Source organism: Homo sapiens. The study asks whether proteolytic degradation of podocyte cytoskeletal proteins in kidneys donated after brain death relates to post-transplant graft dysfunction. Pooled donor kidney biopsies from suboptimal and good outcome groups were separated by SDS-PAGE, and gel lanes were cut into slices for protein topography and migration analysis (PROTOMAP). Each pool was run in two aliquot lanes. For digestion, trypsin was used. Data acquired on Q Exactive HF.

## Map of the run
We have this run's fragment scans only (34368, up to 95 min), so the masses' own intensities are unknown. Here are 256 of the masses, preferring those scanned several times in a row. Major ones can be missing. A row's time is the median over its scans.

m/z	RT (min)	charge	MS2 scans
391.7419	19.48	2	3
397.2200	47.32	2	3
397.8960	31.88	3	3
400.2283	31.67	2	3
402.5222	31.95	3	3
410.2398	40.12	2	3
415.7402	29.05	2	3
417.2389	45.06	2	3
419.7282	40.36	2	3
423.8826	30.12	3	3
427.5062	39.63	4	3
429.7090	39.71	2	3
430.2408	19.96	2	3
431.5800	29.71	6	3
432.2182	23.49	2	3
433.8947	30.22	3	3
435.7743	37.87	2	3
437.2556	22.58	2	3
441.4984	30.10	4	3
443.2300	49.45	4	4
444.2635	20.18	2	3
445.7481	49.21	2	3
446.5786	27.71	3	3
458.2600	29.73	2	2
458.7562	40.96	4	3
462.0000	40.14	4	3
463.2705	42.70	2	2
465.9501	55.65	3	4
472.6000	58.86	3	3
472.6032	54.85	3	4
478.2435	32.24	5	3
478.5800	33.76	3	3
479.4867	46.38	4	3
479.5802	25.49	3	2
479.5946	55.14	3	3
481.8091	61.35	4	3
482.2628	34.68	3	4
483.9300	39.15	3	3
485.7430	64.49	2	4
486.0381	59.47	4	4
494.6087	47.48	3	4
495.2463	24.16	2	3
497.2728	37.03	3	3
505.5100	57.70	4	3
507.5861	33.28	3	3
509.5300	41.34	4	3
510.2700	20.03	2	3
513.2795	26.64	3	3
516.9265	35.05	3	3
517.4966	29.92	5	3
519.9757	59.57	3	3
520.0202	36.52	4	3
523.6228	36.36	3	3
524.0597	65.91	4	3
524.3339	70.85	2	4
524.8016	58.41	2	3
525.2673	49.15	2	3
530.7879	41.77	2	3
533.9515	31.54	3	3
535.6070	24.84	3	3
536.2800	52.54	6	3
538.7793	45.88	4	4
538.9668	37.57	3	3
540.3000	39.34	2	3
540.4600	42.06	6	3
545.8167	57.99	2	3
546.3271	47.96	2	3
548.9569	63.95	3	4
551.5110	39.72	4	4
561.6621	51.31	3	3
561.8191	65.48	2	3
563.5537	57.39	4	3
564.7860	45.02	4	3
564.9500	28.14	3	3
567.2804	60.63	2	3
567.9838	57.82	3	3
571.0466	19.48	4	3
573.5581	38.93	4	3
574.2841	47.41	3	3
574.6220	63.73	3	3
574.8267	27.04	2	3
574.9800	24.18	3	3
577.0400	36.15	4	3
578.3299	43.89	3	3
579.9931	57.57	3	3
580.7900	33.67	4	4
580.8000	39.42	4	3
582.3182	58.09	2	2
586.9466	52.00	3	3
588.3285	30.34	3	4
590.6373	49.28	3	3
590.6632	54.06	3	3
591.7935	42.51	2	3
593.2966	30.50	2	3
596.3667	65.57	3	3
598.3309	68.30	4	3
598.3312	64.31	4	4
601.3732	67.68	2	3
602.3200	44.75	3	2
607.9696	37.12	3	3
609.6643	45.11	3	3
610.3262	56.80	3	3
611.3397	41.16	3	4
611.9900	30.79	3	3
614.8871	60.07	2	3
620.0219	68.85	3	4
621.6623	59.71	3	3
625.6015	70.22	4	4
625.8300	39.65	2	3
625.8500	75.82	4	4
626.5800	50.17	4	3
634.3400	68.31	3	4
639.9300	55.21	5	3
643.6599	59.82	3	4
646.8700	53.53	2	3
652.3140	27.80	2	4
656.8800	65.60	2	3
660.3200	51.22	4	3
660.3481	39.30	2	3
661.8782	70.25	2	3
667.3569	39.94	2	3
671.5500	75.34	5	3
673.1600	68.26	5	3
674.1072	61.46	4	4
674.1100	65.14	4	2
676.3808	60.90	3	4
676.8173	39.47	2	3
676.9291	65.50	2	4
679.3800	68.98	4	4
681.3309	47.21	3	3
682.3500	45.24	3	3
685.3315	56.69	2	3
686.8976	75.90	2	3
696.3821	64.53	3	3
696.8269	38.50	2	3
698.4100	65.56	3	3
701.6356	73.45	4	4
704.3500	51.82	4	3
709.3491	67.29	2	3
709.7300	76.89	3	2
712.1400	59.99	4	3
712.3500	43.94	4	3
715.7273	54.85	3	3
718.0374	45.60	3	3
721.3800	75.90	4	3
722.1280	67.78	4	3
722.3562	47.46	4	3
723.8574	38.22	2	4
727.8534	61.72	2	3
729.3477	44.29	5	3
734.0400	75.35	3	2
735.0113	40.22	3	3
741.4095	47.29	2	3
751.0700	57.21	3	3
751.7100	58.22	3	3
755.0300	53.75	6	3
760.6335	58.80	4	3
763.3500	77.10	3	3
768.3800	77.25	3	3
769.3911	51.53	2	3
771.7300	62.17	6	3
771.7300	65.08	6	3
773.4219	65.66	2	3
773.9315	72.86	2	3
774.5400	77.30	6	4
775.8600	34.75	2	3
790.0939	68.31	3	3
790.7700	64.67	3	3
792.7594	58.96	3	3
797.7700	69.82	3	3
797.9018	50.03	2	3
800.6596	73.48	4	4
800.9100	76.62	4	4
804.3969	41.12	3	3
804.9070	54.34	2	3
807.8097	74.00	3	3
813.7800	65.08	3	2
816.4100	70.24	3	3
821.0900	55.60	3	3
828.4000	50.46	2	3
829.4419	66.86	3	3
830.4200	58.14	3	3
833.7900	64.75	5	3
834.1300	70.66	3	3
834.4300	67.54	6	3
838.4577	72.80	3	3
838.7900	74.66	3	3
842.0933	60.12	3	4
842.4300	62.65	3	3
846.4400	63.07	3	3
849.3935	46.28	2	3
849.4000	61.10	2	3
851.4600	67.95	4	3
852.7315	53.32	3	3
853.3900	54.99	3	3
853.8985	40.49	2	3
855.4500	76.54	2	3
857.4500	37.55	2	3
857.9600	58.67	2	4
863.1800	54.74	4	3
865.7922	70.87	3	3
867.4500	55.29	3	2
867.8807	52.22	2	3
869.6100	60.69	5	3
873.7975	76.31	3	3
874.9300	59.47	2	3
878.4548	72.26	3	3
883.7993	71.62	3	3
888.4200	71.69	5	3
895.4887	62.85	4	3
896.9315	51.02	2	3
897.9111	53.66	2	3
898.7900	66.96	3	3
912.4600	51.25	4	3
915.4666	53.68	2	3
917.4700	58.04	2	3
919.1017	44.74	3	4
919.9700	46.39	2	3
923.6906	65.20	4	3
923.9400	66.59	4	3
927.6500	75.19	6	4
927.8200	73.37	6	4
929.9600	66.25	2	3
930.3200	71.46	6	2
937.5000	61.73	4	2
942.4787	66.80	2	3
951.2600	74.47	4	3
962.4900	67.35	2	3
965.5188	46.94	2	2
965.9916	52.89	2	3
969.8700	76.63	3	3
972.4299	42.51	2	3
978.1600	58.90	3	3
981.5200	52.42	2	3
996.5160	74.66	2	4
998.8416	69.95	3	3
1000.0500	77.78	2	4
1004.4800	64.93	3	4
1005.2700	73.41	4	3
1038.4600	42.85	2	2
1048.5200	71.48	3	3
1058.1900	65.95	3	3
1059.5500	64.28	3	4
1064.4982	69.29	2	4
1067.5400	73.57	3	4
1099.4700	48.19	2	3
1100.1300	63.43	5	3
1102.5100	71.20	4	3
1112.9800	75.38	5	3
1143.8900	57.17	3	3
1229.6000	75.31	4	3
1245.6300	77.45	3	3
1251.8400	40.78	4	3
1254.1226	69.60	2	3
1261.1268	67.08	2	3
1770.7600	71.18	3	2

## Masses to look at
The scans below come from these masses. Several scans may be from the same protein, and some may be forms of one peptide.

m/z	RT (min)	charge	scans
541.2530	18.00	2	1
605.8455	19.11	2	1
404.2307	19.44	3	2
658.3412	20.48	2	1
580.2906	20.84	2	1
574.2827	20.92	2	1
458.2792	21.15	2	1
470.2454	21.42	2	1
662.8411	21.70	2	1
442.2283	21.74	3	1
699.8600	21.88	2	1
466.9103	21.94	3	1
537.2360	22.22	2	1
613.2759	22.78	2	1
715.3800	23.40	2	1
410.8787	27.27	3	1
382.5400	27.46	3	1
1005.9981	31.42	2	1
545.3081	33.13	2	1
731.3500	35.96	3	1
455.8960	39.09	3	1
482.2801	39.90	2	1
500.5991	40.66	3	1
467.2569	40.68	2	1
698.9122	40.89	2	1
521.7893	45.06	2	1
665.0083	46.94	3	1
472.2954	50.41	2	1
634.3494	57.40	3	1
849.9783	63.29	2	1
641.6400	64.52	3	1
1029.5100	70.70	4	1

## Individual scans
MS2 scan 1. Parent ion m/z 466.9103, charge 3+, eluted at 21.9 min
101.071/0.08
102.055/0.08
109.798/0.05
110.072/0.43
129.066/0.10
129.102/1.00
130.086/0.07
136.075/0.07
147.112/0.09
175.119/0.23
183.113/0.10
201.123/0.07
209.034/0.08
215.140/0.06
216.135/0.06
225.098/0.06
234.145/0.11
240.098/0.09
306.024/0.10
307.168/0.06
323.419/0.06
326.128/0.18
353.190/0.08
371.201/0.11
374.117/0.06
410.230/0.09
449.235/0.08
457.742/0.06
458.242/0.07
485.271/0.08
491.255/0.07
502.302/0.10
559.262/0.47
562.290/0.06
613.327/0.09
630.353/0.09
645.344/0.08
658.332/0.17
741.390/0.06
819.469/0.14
Proposed peptides: {"KLEGGQQVGMHSK": "99%"}
From: Serine/threonine-protein kinase Nek9 (NEK9, Q8TD19)
Peak labels:
m/z 129.10: y1-H2O+
m/z 559.26: y5+
m/z 110.07: imm H
m/z 326.13: int(GMH)
m/z 658.33: y6+
m/z 371.20: y3+
m/z 234.15: y2+
m/z 613.33: b6+
m/z 147.11: y1+
m/z 449.24: b9++
m/z 102.06: imm E
m/z 485.27: b5+
m/z 101.07: imm Q
m/z 353.19: y3-H2O+
m/z 130.09: y1-NH3+
m/z 307.17: b6++
m/z 741.39: b7+
m/z 216.14: y2-H2O+

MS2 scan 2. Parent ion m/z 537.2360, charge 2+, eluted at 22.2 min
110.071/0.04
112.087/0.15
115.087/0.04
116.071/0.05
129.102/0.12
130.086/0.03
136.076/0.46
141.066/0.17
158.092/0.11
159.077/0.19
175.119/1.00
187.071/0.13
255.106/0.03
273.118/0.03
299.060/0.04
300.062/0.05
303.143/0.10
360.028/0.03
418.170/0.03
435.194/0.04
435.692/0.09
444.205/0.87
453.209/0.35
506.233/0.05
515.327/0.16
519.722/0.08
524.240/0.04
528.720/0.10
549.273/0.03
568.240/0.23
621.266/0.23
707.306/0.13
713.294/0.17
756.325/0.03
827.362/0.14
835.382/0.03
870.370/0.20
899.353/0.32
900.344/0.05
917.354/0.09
Proposed peptides: {"GEYRDYDR": "95%"}
From: Serrate RNA effector molecule homolog (SRRT, Q9BXP5)
Peak labels:
m/z 175.12: y1+
m/z 444.21: y6++
m/z 136.08: imm Y
m/z 453.21: y3+
m/z 899.35: b7+
m/z 568.24: y4+
m/z 621.27: b5+
m/z 870.37: y6-NH3+
m/z 159.08: a2+
m/z 112.09: imm R-NH3
m/z 707.31: y5-NH3+
m/z 187.07: b2+
m/z 158.09: y1-NH3+
m/z 528.72: precursor-NH3++
m/z 435.69: y6-NH3++
m/z 506.23: b4+
m/z 435.19: y3-H2O+
m/z 273.12: y2-NH3+

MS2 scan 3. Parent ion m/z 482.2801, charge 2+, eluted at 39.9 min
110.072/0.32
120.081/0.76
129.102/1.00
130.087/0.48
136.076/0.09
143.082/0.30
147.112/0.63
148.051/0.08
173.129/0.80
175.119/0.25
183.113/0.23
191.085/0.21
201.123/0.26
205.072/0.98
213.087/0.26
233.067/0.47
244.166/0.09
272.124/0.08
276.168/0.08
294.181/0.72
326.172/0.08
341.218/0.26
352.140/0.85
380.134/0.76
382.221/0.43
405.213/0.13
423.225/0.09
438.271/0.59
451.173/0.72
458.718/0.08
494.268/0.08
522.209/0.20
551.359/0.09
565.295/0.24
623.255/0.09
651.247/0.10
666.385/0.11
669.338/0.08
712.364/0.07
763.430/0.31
Proposed peptides: {"SLPDLPPPK": "99%"}
From: Actin filament-associated protein 1-like 2 (AFAP1L2, Q8N4X5)
Peak labels:
m/z 129.10: y1-H2O+
m/z 173.13: a2+
m/z 147.11: y1+
m/z 438.27: y4+
m/z 130.09: y1-NH3+
m/z 382.22: y7++
m/z 763.43: y7+
m/z 201.12: b2+
m/z 341.22: y3+
m/z 183.11: b2-H2O+
m/z 666.39: y6+
m/z 244.17: y2+
m/z 551.36: y5+
m/z 423.23: int(PDLP)
m/z 326.17: int(LPD)

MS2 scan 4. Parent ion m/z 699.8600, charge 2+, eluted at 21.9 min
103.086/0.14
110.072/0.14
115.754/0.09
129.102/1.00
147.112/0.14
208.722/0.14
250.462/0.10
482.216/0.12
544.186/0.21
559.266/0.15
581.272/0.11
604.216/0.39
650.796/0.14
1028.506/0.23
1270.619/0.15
Proposed peptides: {"KLEGGQQVGMHSK": "90%"}
From: Serine/threonine-protein kinase Nek9 (NEK9, Q8TD19)
Peak labels:
m/z 129.10: y1-H2O+
m/z 1028.51: b10+
m/z 559.27: y5+
m/z 1270.62: y12+
m/z 110.07: imm H
m/z 147.11: y1+

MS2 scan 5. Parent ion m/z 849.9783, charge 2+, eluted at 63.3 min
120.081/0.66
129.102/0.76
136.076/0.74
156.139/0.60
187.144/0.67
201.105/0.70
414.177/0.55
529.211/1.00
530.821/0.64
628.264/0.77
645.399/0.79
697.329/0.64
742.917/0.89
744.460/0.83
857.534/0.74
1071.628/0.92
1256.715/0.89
Proposed peptides: {"ITPMNADVIVLGLQSK": "90%"}
From: Actin filament-associated protein 1-like 2 (AFAP1L2, Q8N4X5)
Peak labels:
m/z 1071.63: y10+
m/z 1256.72: y12+
m/z 742.92: y14++
m/z 744.46: y7+
m/z 645.40: y6+
m/z 129.10: y1-H2O+
m/z 857.53: y8+
m/z 187.14: a2+
m/z 414.18: int(PMNA)

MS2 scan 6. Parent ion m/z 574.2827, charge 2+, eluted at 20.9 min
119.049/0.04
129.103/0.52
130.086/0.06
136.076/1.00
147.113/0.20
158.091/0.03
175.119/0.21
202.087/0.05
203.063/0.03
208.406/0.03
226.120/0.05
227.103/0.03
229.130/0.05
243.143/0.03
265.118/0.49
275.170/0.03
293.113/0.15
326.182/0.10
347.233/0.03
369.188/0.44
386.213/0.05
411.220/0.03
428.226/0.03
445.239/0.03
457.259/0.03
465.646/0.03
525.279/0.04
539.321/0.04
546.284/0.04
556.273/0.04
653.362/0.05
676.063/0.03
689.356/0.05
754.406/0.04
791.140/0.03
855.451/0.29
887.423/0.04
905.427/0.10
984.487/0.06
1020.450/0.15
Proposed peptides: {"YETTNKTYK": "99%"}
From: Lysosome-associated membrane glycoprotein 2 (LAMP2, P13473)
Peak labels:
m/z 136.08: imm Y
m/z 129.10: y1-H2O+
m/z 265.12: a2+
m/z 369.19: y6-NH3++
m/z 855.45: y7+
m/z 147.11: y1+
m/z 293.11: b2+
m/z 984.49: y8+
m/z 130.09: y1-NH3+
m/z 653.36: y5+
m/z 539.32: y4+
m/z 754.41: y6+
m/z 411.22: y3+
m/z 445.24: int(TTNK)
m/z 243.14: int(NK)
m/z 428.23: y7++

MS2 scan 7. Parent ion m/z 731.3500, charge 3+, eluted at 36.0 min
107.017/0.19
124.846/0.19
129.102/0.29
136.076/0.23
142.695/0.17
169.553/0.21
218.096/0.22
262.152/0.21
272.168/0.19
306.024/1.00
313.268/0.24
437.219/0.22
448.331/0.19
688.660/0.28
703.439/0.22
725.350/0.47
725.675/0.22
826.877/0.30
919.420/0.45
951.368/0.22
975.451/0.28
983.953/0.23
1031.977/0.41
Proposed peptides: {"KPQNAADSYSWVPERAESR isolated at M+1": "90%"}
From: Complement component C1q receptor (CD93, Q9NPY3)
Peak labels:
m/z 725.35: b7+
m/z 919.42: y16++
m/z 1031.98: y18++
m/z 826.88: y14++
m/z 975.45: b9+
m/z 136.08: imm Y
m/z 262.15: y2+

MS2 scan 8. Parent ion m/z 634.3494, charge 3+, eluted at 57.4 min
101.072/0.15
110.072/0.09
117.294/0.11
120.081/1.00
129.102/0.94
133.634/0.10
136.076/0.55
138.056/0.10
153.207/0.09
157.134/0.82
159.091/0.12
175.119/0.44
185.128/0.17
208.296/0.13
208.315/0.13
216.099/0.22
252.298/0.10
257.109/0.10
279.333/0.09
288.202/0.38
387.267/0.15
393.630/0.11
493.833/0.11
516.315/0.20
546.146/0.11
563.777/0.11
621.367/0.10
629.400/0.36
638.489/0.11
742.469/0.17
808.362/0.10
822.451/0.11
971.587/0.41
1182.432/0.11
Proposed peptides: {"TNETEQKVTQILVELR": "90%"}
From: Coiled-coil domain-containing protein 186 (CCDC186, Q7Z3E2)
Peak labels:
m/z 175.12: y1+
m/z 971.59: y8+
m/z 288.20: y2+
m/z 629.40: y5+
m/z 216.10: b2+
m/z 516.32: y4+
m/z 742.47: y6+
m/z 101.07: imm Q

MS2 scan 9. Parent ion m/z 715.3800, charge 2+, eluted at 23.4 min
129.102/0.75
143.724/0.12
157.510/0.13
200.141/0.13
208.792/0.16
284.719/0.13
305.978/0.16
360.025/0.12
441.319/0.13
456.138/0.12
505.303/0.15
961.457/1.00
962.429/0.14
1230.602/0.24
Proposed peptides: {"AKGLVPEDDTKEK": "85%"}
From: Splicing factor 3A subunit 1 (SF3A1, Q15459)
Peak labels:
m/z 961.46: y8+
m/z 129.10: y1-H2O+
m/z 1230.60: y11+
m/z 505.30: y4+
m/z 200.14: b2+

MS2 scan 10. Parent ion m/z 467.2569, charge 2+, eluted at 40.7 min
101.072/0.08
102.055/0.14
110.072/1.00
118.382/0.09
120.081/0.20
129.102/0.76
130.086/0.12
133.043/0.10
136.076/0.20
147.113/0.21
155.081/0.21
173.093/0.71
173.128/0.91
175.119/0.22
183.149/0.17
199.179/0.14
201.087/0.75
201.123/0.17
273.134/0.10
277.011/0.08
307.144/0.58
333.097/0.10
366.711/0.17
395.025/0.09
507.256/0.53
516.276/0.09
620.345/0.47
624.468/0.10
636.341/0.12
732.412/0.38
Proposed peptides: {"AEIISLC(cam)K": "99%"}
From: Serrate RNA effector molecule homolog (SRRT, Q9BXP5)
Peak labels:
m/z 129.10: y1-H2O+
m/z 201.09: b2+
m/z 173.09: a2+
m/z 307.14: y2+
m/z 507.26: y4+
m/z 620.35: y5+
m/z 147.11: y1+
m/z 102.06: imm E
m/z 130.09: y1-NH3+
m/z 133.04: imm C(cam)

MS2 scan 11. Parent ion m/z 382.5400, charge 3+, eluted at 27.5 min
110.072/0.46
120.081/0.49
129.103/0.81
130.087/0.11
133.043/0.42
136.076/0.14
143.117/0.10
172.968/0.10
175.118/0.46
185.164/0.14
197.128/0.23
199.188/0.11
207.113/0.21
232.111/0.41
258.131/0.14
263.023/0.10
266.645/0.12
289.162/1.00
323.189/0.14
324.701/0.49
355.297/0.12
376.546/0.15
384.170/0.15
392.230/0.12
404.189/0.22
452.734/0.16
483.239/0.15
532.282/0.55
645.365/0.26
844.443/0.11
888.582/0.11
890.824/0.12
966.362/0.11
Proposed peptides: {"QLC(cam)VIKDNR": "99%"}
From: Actin filament-associated protein 1-like 2 (AFAP1L2, Q8N4X5)
Peak labels:
m/z 289.16: y2+
m/z 532.28: y4+
m/z 175.12: y1+
m/z 133.04: imm C(cam)
m/z 645.37: y5+
m/z 404.19: y3+
m/z 452.73: y7++
m/z 384.17: b3-H2O+
m/z 483.24: b4-H2O+
m/z 323.19: y5++
m/z 258.13: y4-NH3++
m/z 266.65: y4++

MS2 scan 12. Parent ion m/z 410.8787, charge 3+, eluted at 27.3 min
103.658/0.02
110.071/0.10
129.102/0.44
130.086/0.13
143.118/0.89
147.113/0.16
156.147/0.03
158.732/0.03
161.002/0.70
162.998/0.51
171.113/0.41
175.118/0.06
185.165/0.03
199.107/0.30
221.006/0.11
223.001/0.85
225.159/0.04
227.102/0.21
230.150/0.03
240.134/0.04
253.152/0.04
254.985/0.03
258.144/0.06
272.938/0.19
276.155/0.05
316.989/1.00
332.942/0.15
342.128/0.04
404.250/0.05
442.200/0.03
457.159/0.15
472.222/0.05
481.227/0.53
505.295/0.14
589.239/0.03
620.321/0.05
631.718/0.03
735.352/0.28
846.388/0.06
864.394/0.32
Proposed peptides: {"GLVPEDDTKEK": "99%"}
From: Splicing factor 3A subunit 1 (SF3A1, Q15459)
Peak labels:
m/z 143.12: a2+
m/z 481.23: y8++
m/z 129.10: y1-H2O+
m/z 171.11: b2+
m/z 864.39: y7+
m/z 735.35: y6+
m/z 147.11: y1+
m/z 457.16: int(PEDD)
m/z 505.30: y4+
m/z 130.09: y1-NH3+
m/z 258.14: y2-H2O+
m/z 846.39: y7-H2O+
m/z 620.32: y5+
m/z 276.16: y2+
m/z 472.22: y8-H2O++
m/z 404.25: y3+
m/z 342.13: int(PED)
m/z 253.15: y4++

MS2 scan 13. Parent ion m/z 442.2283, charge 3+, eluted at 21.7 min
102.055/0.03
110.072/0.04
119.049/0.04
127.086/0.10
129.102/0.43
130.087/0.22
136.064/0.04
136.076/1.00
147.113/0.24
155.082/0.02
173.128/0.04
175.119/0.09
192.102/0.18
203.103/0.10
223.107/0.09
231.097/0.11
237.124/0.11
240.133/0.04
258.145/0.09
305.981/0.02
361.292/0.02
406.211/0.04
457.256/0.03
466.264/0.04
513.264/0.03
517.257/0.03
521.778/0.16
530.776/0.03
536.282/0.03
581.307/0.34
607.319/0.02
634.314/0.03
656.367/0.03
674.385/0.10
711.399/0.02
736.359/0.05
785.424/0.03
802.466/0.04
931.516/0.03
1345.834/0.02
Proposed peptides: {"YTEEKERLEK": "99%"}
From: Actin filament-associated protein 1-like 2 (AFAP1L2, Q8N4X5)
Peak labels:
m/z 136.08: imm Y
m/z 129.10: y1-H2O+
m/z 581.31: y9++
m/z 147.11: y1+
m/z 130.09: y1-NH3+
m/z 521.78: y8-H2O++
m/z 231.10: int(TE)
m/z 237.12: a2+
m/z 203.10: int(TE-CO)
m/z 674.39: y5+
m/z 258.15: y2-H2O+
m/z 802.47: y6+
m/z 466.26: y7++
m/z 530.78: y8++
m/z 931.52: y7+
m/z 457.26: y7-H2O++
m/z 656.37: y5-H2O+
m/z 102.06: imm E

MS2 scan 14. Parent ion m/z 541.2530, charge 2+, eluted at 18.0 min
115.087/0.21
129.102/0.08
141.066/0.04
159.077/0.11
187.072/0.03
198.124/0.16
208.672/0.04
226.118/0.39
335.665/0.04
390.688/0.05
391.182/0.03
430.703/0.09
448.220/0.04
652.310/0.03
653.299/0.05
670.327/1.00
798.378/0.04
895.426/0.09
Proposed peptides: {"GEPQPSSHSR": "90%"}
From: Mechanosensitive cation channel TMEM63A (TMEM63A, O94886)
Peak labels:
m/z 670.33: y6+
m/z 226.12: int(PQ)
m/z 198.12: int(PQ-CO)
m/z 159.08: a2+
m/z 895.43: y8+
m/z 390.69: y7-H2O++
m/z 653.30: y6-NH3+
m/z 798.38: y7+
m/z 335.67: y6++
m/z 448.22: y8++
m/z 187.07: b2+
m/z 652.31: y6-H2O+
m/z 391.18: y7-NH3++

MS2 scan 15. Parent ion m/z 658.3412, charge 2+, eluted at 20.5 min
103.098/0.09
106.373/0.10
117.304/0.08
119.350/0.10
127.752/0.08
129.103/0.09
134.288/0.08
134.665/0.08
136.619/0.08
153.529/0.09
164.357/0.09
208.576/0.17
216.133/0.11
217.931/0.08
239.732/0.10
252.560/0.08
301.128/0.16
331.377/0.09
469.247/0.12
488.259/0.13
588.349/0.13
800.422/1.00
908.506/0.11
Proposed peptides: {"SKYHPDEVGKR": "90%"}
From: Serrate RNA effector molecule homolog (SRRT, Q9BXP5)
Peak labels:
m/z 800.42: y7+
m/z 301.13: int(YH)
m/z 588.35: y5+
m/z 469.25: y8++
m/z 216.13: b2+

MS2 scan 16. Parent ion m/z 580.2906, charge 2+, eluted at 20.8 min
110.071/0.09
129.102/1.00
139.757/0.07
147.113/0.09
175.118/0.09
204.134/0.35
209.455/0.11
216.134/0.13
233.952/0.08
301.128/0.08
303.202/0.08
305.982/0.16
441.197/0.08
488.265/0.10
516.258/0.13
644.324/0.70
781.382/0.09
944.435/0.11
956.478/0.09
Proposed peptides: {"SKYHPDEVGK": "99%"}
From: Serrate RNA effector molecule homolog (SRRT, Q9BXP5)
Peak labels:
m/z 129.10: y1-H2O+
m/z 644.32: y6+
m/z 204.13: y2+
m/z 216.13: b2+
m/z 516.26: b4+
m/z 147.11: y1+
m/z 110.07: imm H
m/z 781.38: y7+
m/z 441.20: int(PDEV)
m/z 301.13: int(YH)
m/z 303.20: y3+

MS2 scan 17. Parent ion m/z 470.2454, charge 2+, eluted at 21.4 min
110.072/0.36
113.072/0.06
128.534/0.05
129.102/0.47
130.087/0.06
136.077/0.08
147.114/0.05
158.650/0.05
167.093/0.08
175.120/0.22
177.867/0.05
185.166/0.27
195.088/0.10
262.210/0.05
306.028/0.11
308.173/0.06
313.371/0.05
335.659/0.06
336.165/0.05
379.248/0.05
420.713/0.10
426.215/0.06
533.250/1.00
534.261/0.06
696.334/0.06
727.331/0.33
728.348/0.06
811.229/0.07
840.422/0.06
Proposed peptides: {"VLGHPC(cam)TR": "90%"}
From: Receptor-type tyrosine-protein phosphatase mu (PTPRM, P28827)
Peak labels:
m/z 533.25: y4+
m/z 110.07: imm H
m/z 727.33: y6+
m/z 185.17: a2+
m/z 175.12: y1+
m/z 420.71: y7++
m/z 195.09: int(GH)
m/z 167.09: int(GH-CO)
m/z 335.66: y5++
m/z 840.42: y7+
m/z 308.17: int(LGH)

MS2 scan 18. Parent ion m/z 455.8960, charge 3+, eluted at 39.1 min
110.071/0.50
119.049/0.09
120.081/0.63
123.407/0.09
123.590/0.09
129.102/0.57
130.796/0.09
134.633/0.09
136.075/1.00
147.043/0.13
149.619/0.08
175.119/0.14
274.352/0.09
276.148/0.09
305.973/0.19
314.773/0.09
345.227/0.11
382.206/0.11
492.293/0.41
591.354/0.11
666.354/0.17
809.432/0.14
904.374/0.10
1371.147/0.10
Proposed peptides: {"YQQHSMVFLGR": "99%"}
From: Two pore channel protein 1 (TPCN1, Q9ULQ1)
Peak labels:
m/z 136.08: imm Y
m/z 120.08: imm F
m/z 110.07: imm H
m/z 492.29: y4+
m/z 809.43: y7+
m/z 175.12: y1+
m/z 345.23: y3+
m/z 591.35: y5+

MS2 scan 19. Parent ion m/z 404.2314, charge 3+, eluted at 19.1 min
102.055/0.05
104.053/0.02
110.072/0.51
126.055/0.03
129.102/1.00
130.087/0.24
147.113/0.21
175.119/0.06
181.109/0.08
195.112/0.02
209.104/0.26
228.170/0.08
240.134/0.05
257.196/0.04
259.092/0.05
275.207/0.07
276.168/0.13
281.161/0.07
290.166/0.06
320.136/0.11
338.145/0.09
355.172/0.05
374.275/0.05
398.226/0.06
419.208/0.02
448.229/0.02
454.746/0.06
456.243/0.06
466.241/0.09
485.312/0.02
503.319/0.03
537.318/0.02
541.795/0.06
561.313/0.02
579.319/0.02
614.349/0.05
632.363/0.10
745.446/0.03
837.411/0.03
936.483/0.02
Proposed peptides: {"HAEKIEEVKK": "99%"}
From: Serrate RNA effector molecule homolog (SRRT, Q9BXP5)
Peak labels:
m/z 129.10: y1-H2O+
m/z 110.07: imm H
m/z 209.10: b2+
m/z 130.09: y1-NH3+
m/z 147.11: y1+
m/z 320.14: b3-H2O+
m/z 632.36: y5+
m/z 466.24: b4+
m/z 338.15: b3+
m/z 181.11: a2+
m/z 228.17: int(VK)
m/z 275.21: y2+
m/z 281.16: b5-H2O++
m/z 398.23: precursor-H2O+++
m/z 290.17: b5++
m/z 102.06: imm E
m/z 614.35: y5-H2O+
m/z 259.09: int(EE)
m/z 374.28: y3+
m/z 257.20: y2-H2O+
m/z 837.41: b7+
m/z 503.32: y4+
m/z 745.45: y6+
m/z 936.48: b8+
m/z 485.31: y4-H2O+
m/z 561.31: b5-H2O+
m/z 448.23: b4-H2O+
m/z 419.21: b7++
m/z 537.32: y9++
m/z 579.32: b5+

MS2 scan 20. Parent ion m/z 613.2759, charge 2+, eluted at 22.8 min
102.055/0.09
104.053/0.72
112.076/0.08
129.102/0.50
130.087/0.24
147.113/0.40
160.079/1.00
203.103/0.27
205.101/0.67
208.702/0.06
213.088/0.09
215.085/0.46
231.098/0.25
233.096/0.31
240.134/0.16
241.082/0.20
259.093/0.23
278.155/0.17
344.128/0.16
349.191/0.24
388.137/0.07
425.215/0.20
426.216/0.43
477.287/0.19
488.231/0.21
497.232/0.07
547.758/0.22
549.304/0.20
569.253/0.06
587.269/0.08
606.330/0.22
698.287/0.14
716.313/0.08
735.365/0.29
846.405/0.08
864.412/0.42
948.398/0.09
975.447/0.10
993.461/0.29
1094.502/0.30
Proposed peptides: {"MTEEEEKAMK": "99%"}
From: Sodium/glucose cotransporter 1 (SLC5A1, P13866)
Peak labels:
m/z 104.05: imm M
m/z 205.10: a2+
m/z 129.10: y1-H2O+
m/z 215.09: b2-H2O+
m/z 864.41: y7+
m/z 147.11: y1+
m/z 233.10: b2+
m/z 1094.50: y9+
m/z 993.46: y8+
m/z 735.37: y6+
m/z 203.10: int(TE-CO)
m/z 231.10: int(TE)
m/z 130.09: y1-NH3+
m/z 349.19: y3+
m/z 259.09: int(EE)
m/z 606.33: y5+
m/z 547.76: y9++
m/z 488.23: y8-H2O++
m/z 241.08: int(EE-H2O)
m/z 477.29: y4+
m/z 278.16: y2+
m/z 344.13: b3-H2O+
m/z 975.45: y8-H2O+
m/z 213.09: int(TE-H2O)
m/z 948.40: b8+
m/z 102.06: imm E
m/z 846.41: y7-H2O+
m/z 388.14: int(EEE)
m/z 497.23: y8++

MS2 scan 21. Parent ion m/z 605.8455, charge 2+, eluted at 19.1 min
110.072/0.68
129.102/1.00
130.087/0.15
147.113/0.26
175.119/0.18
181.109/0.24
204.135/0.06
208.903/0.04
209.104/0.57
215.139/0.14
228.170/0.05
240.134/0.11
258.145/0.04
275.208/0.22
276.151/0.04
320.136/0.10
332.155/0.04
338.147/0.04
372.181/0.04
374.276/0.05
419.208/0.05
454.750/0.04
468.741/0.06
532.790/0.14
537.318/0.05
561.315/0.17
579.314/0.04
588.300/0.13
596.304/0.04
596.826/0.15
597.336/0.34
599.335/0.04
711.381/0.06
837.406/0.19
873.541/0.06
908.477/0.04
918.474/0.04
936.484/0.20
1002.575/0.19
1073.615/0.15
The same neutral mass as scan 19, at another charge and at about the same time. The peaks in common include that scan's b5+, b7+, b7++, b8+, y1+, y2+, y3+ and y9++.
Proposed peptides: {"HAEKIEEVKK": "99%"}
From: Serrate RNA effector molecule homolog (SRRT, Q9BXP5)
Peak labels:
m/z 129.10: y1-H2O+
m/z 110.07: imm H
m/z 209.10: b2+
m/z 597.34: precursor-NH3++
m/z 147.11: y1+
m/z 181.11: a2+
m/z 275.21: y2+
m/z 936.48: b8+
m/z 1002.58: y8+
m/z 837.41: b7+
m/z 561.32: b5-H2O+
m/z 130.09: y1-NH3+
m/z 1073.62: y9+
m/z 532.79: b9++
m/z 240.13: int(EK-H2O)
m/z 320.14: b3-H2O+
m/z 873.54: y7+
m/z 468.74: b8++
m/z 419.21: b7++
m/z 374.28: y3+
m/z 228.17: int(VK)
m/z 537.32: y9++
m/z 338.15: b3+
m/z 579.31: b5+
m/z 258.15: int(EK)
m/z 918.47: b8-H2O+

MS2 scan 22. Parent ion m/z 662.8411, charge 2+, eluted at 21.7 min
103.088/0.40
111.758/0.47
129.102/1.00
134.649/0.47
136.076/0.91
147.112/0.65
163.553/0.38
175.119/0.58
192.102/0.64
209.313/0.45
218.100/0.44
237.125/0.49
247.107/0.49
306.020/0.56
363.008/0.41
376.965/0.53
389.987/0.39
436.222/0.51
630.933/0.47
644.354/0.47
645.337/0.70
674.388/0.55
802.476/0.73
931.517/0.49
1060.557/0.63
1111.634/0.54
Same neutral mass as scan 13, at another charge and at about the same time. Recurring here: scan 13's y1+, y6+ and y7+.
Proposed peptides: {"YTEEKERLEK": "99%"}
From: Actin filament-associated protein 1-like 2 (AFAP1L2, Q8N4X5)
Peak labels:
m/z 129.10: y1-H2O+
m/z 136.08: imm Y
m/z 802.48: y6+
m/z 147.11: y1+
m/z 1060.56: y8+
m/z 237.13: a2+
m/z 931.52: y7+
m/z 247.11: b2-H2O+

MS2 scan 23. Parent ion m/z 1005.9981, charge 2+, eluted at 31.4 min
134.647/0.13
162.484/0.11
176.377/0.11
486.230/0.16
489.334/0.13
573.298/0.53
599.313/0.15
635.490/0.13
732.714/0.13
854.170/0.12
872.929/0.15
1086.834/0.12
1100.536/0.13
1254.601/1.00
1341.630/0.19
Proposed peptides: {"AASGGAALASPGPGTGSGAPAGSGGK": "60%"}
From: Ras-interacting protein 1 (RASIP1, Q5U651), if the peptide is right
Peak labels:
m/z 1254.60: y16+
m/z 573.30: y7+
m/z 1341.63: y17+
m/z 486.23: b7+
m/z 599.31: b8+
m/z 1100.54: y14+

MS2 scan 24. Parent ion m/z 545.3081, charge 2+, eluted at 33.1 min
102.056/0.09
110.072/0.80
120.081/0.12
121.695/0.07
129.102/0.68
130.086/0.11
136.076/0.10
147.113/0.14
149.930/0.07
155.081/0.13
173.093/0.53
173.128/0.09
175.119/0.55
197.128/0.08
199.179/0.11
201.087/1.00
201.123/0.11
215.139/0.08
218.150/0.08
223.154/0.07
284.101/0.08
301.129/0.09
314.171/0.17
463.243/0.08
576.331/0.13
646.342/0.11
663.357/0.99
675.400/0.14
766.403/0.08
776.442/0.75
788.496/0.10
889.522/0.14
Compared with scan 10, this peptide measures about 156.10 Da heavier. Shared peaks include scan 10's b2+. Shifted by that mass: that scan's y2+ to 463.24 (y3+ here), y4+ to 663.36 (y5+ here), y5+ to 776.44 (y6+ here).
Proposed peptides: {"AEIISLC(cam)KR": "99%"}
From: Serrate RNA effector molecule homolog (SRRT, Q9BXP5)
Peak labels:
m/z 201.09: b2+
m/z 663.36: y5+
m/z 776.44: y6+
m/z 175.12: y1+
m/z 173.09: a2+
m/z 314.17: b3+
m/z 889.52: y7+
m/z 576.33: y4+
m/z 646.34: y5-NH3+
m/z 201.12: int(IS)
m/z 173.13: int(IS-CO)
m/z 102.06: imm E
m/z 463.24: y3+

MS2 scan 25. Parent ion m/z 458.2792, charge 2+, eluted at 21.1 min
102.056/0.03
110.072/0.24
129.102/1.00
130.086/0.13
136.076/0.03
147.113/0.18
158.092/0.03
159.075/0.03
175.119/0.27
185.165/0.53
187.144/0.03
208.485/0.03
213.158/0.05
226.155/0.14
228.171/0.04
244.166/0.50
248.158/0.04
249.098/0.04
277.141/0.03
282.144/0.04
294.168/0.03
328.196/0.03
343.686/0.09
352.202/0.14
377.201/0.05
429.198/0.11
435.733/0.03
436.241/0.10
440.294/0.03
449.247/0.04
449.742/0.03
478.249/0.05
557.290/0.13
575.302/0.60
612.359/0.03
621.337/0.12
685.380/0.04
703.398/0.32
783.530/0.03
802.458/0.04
Proposed peptides: {"LVKPTTEK": "99%"}
From: Ubiquitin-like modifier-activating enzyme 6 (UBA6, A0AVT1)
Peak labels:
m/z 129.10: y1-H2O+
m/z 575.30: y5+
m/z 185.17: a2+
m/z 703.40: y6+
m/z 147.11: y1+
m/z 352.20: y6++
m/z 226.16: int(KP)
m/z 557.29: y5-H2O+
m/z 130.09: y1-NH3+
m/z 429.20: int(PTTE)
m/z 343.69: y6-NH3++
m/z 478.25: y4+
m/z 213.16: b2+
m/z 377.20: y3+
m/z 802.46: y7+
m/z 685.38: y6-H2O+
m/z 228.17: int(VK)
m/z 102.06: imm E

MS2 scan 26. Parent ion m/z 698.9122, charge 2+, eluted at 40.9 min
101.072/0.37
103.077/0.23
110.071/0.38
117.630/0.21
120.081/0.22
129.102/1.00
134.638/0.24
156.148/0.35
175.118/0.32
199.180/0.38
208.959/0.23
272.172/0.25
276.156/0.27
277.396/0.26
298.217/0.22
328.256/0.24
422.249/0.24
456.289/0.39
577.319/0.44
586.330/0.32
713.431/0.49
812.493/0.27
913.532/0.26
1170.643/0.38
Proposed peptides: {"ILQETVKELAPR": "99%"}
From: Hexokinase HKDC1 (HKDC1, Q2TB90)
Peak labels:
m/z 713.43: y6+
m/z 577.32: y10-NH3++
m/z 456.29: y4+
m/z 199.18: a2+
m/z 1170.64: y10+
m/z 101.07: imm Q
m/z 175.12: y1+
m/z 812.49: b7+
m/z 913.53: y8+
m/z 272.17: y2+

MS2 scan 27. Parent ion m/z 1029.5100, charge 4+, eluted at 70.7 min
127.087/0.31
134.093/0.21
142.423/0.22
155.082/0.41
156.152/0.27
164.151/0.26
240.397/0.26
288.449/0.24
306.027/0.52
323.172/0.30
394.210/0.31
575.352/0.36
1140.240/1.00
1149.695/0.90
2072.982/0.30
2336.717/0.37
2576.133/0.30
Proposed peptides: {"GPPAAWDPPPAEREAVDTGDIFESFSSHPPLILPLGSSR isolated at M+2": "60%"}
From: Ras-interacting protein 1 (RASIP1, Q5U651), if the peptide is right
Peak labels:
m/z 1140.24: y32+++
m/z 1149.70: y11+
m/z 155.08: b2+
m/z 575.35: y11++
m/z 127.09: a2+
m/z 394.21: b5+
m/z 323.17: b4+

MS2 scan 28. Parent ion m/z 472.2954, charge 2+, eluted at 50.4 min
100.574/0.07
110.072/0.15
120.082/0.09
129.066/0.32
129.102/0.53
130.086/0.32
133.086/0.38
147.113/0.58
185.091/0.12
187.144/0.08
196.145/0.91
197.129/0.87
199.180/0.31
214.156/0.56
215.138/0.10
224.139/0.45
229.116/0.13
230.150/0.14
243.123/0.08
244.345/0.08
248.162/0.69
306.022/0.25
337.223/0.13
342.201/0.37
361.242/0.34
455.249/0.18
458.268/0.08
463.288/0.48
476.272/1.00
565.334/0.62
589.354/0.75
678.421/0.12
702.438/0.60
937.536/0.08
Proposed peptides: {"QILIDLTK": "99%"}
From: Hexokinase HKDC1 (HKDC1, Q2TB90)
Peak labels:
m/z 476.27: y4+
m/z 197.13: int(LT-H2O)
m/z 589.35: y5+
m/z 248.16: y2+
m/z 565.33: b5-H2O+
m/z 702.44: y6+
m/z 147.11: y1+
m/z 214.16: a2+
m/z 129.10: y1-H2O+
m/z 463.29: precursor-H2O++
m/z 224.14: b2-H2O+
m/z 342.20: int(LID)
m/z 361.24: y3+
m/z 130.09: y1-NH3+
m/z 230.15: y2-H2O+
m/z 337.22: b3-H2O+
m/z 229.12: int(ID)
m/z 678.42: b6-H2O+
m/z 215.14: int(LT)
m/z 187.14: int(LT-CO)

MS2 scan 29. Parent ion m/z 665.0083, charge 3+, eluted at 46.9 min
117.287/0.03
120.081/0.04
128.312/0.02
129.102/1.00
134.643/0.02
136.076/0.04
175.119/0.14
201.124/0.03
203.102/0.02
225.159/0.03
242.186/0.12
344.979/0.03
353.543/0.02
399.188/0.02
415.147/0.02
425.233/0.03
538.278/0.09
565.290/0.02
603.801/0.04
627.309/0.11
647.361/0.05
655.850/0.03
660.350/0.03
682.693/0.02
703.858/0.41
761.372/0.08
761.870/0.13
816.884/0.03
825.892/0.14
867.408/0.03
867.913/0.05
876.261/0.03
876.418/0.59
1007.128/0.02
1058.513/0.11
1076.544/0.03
Proposed peptides: {"LKTEDSLMPEEEFLRR": "99%"}
From: Splicing factor 3A subunit 1 (SF3A1, Q15459)
Peak labels:
m/z 876.42: y14++
m/z 703.86: y11++
m/z 825.89: y13++
m/z 175.12: y1+
m/z 761.87: y12++ isotope
m/z 242.19: b2+
m/z 627.31: y15+++
m/z 538.28: y8++
m/z 761.37: y12++
m/z 867.91: y14-H2O++ isotope
m/z 603.80: y9++
m/z 120.08: imm F
m/z 867.41: y14-H2O++
m/z 425.23: y6++
m/z 225.16: b2-NH3+
m/z 816.88: y13-H2O++
m/z 201.12: int(SL)

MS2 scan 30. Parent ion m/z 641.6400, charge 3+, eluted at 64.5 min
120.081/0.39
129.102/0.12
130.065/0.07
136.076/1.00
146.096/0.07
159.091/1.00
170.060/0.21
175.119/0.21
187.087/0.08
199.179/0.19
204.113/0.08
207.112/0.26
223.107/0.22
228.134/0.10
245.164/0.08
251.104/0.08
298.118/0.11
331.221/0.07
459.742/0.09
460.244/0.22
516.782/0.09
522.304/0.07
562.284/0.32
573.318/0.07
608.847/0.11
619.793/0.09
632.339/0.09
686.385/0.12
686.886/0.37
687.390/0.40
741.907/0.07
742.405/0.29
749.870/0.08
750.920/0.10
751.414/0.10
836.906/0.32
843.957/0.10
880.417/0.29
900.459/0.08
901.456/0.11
Proposed peptides: {"YSSSFLDSGWRDLFSR": "90%"}
From: Phosphofurin acidic cluster sorting protein 1 (PACS1, Q6VY07)
Peak labels:
m/z 159.09: imm W
m/z 136.08: imm Y
m/z 120.08: imm F
m/z 562.28: y9++
m/z 836.91: y14++
m/z 880.42: y15++
m/z 223.11: a2+
m/z 175.12: y1+
m/z 619.79: y10++
m/z 251.10: b2+
m/z 749.87: y12++
m/z 522.30: y4+

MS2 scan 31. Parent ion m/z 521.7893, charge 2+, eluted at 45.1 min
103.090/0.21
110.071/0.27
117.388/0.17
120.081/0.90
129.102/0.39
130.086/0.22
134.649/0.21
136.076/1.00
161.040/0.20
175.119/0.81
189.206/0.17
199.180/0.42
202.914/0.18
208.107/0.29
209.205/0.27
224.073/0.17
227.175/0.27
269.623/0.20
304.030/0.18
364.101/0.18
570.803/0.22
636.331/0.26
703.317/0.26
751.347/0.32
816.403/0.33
Proposed peptides: {"LILMNPEGR": "90%"}
From: Receptor-type tyrosine-protein phosphatase mu (PTPRM, P28827)
Peak labels:
m/z 175.12: y1+
m/z 199.18: a2+
m/z 816.40: y7+
m/z 227.18: b2+
m/z 703.32: y6+

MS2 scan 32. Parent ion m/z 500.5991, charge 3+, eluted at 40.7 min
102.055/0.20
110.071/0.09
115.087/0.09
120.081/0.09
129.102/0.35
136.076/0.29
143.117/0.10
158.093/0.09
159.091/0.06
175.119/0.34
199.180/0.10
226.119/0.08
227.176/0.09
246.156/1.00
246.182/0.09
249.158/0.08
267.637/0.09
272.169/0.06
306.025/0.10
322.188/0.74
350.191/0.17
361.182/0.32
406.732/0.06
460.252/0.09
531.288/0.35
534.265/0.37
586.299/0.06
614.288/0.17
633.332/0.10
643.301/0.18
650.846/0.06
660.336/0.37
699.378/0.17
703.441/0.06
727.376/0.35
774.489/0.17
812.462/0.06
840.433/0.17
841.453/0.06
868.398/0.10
Proposed peptides: {"AQERELLEAVDAR": "99%"}
From: Protein PML (PML, P29590)
Peak labels:
m/z 246.16: y2+
m/z 660.34: y6+
m/z 727.38: b6+
m/z 531.29: y5+
m/z 175.12: y1+
m/z 361.18: y3+
m/z 102.06: imm E
m/z 643.30: y6-NH3+
m/z 614.29: b5+
m/z 699.38: a6+
m/z 199.18: int(LL-CO)
m/z 460.25: y4+
m/z 227.18: int(LL)
m/z 158.09: y1-NH3+
m/z 650.85: y11++

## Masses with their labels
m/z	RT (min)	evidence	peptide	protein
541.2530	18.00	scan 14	GEPQPSSHSR	TMEM63A
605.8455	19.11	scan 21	HAEKIEEVKK	SRRT
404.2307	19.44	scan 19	HAEKIEEVKK	SRRT
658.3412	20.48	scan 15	SKYHPDEVGKR	SRRT
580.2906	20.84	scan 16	SKYHPDEVGK	SRRT
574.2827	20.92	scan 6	YETTNKTYK	LAMP2
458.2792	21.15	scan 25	LVKPTTEK	UBA6
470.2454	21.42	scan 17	VLGHPC(cam)TR	PTPRM
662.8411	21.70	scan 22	YTEEKERLEK	AFAP1L2
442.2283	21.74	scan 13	YTEEKERLEK	AFAP1L2
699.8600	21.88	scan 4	KLEGGQQVGMHSK	NEK9
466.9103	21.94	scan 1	KLEGGQQVGMHSK	NEK9
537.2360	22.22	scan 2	GEYRDYDR	SRRT
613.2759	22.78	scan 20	MTEEEEKAMK	SLC5A1
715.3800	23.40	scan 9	AKGLVPEDDTKEK	SF3A1
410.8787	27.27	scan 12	GLVPEDDTKEK	SF3A1
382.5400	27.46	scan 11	QLC(cam)VIKDNR	AFAP1L2
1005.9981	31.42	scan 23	AASGGAALASPGPGTGSGAPAGSGGK (uncertain)	RASIP1, if the peptide is right
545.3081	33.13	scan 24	AEIISLC(cam)KR	SRRT
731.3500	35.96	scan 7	KPQNAADSYSWVPERAESR isolated at M+1	CD93
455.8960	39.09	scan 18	YQQHSMVFLGR	TPCN1
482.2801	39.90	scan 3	SLPDLPPPK	AFAP1L2
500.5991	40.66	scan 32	AQERELLEAVDAR	PML
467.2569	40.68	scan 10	AEIISLC(cam)K	SRRT
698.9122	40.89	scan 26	ILQETVKELAPR	HKDC1
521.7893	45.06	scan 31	LILMNPEGR	PTPRM
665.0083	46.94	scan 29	LKTEDSLMPEEEFLRR	SF3A1
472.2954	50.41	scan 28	QILIDLTK	HKDC1
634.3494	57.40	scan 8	TNETEQKVTQILVELR	CCDC186
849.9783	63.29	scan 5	ITPMNADVIVLGLQSK	AFAP1L2
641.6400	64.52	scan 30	YSSSFLDSGWRDLFSR	PACS1
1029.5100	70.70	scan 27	GPPAAWDPPPAEREAVDTGDIFESFSSHPPLILPLGSSR isolated at M+2 (uncertain)	RASIP1, if the peptide is right

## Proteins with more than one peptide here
- Scans 2, 10, 15, 16, 19, 21 and 24: 6 peptides of Serrate RNA effector molecule homolog (SRRT, Q9BXP5). These scans cover residues 53-60, 199-209, 435-443 and 736-745 of its 876 residues.
- Scans 3, 5, 11, 13 and 22: 4 peptides of Actin filament-associated protein 1-like 2 (AFAP1L2, Q8N4X5). These scans cover residues 96-104, 194-202, 241-256 and 668-677 of its 818 residues.
- Scans 9, 12 and 29: 3 peptides of Splicing factor 3A subunit 1 (SF3A1, Q15459). These scans cover residues 532-544 and 685-700 of its 793 residues.
- Scans 17 and 31: 2 peptides of Receptor-type tyrosine-protein phosphatase mu (PTPRM, P28827). These scans cover residues 177-184 and 459-467 of its 1452 residues.
- Scans 26 and 28: 2 peptides of Hexokinase HKDC1 (HKDC1, Q2TB90). These scans cover residues 755-762 and 873-884 of its 917 residues.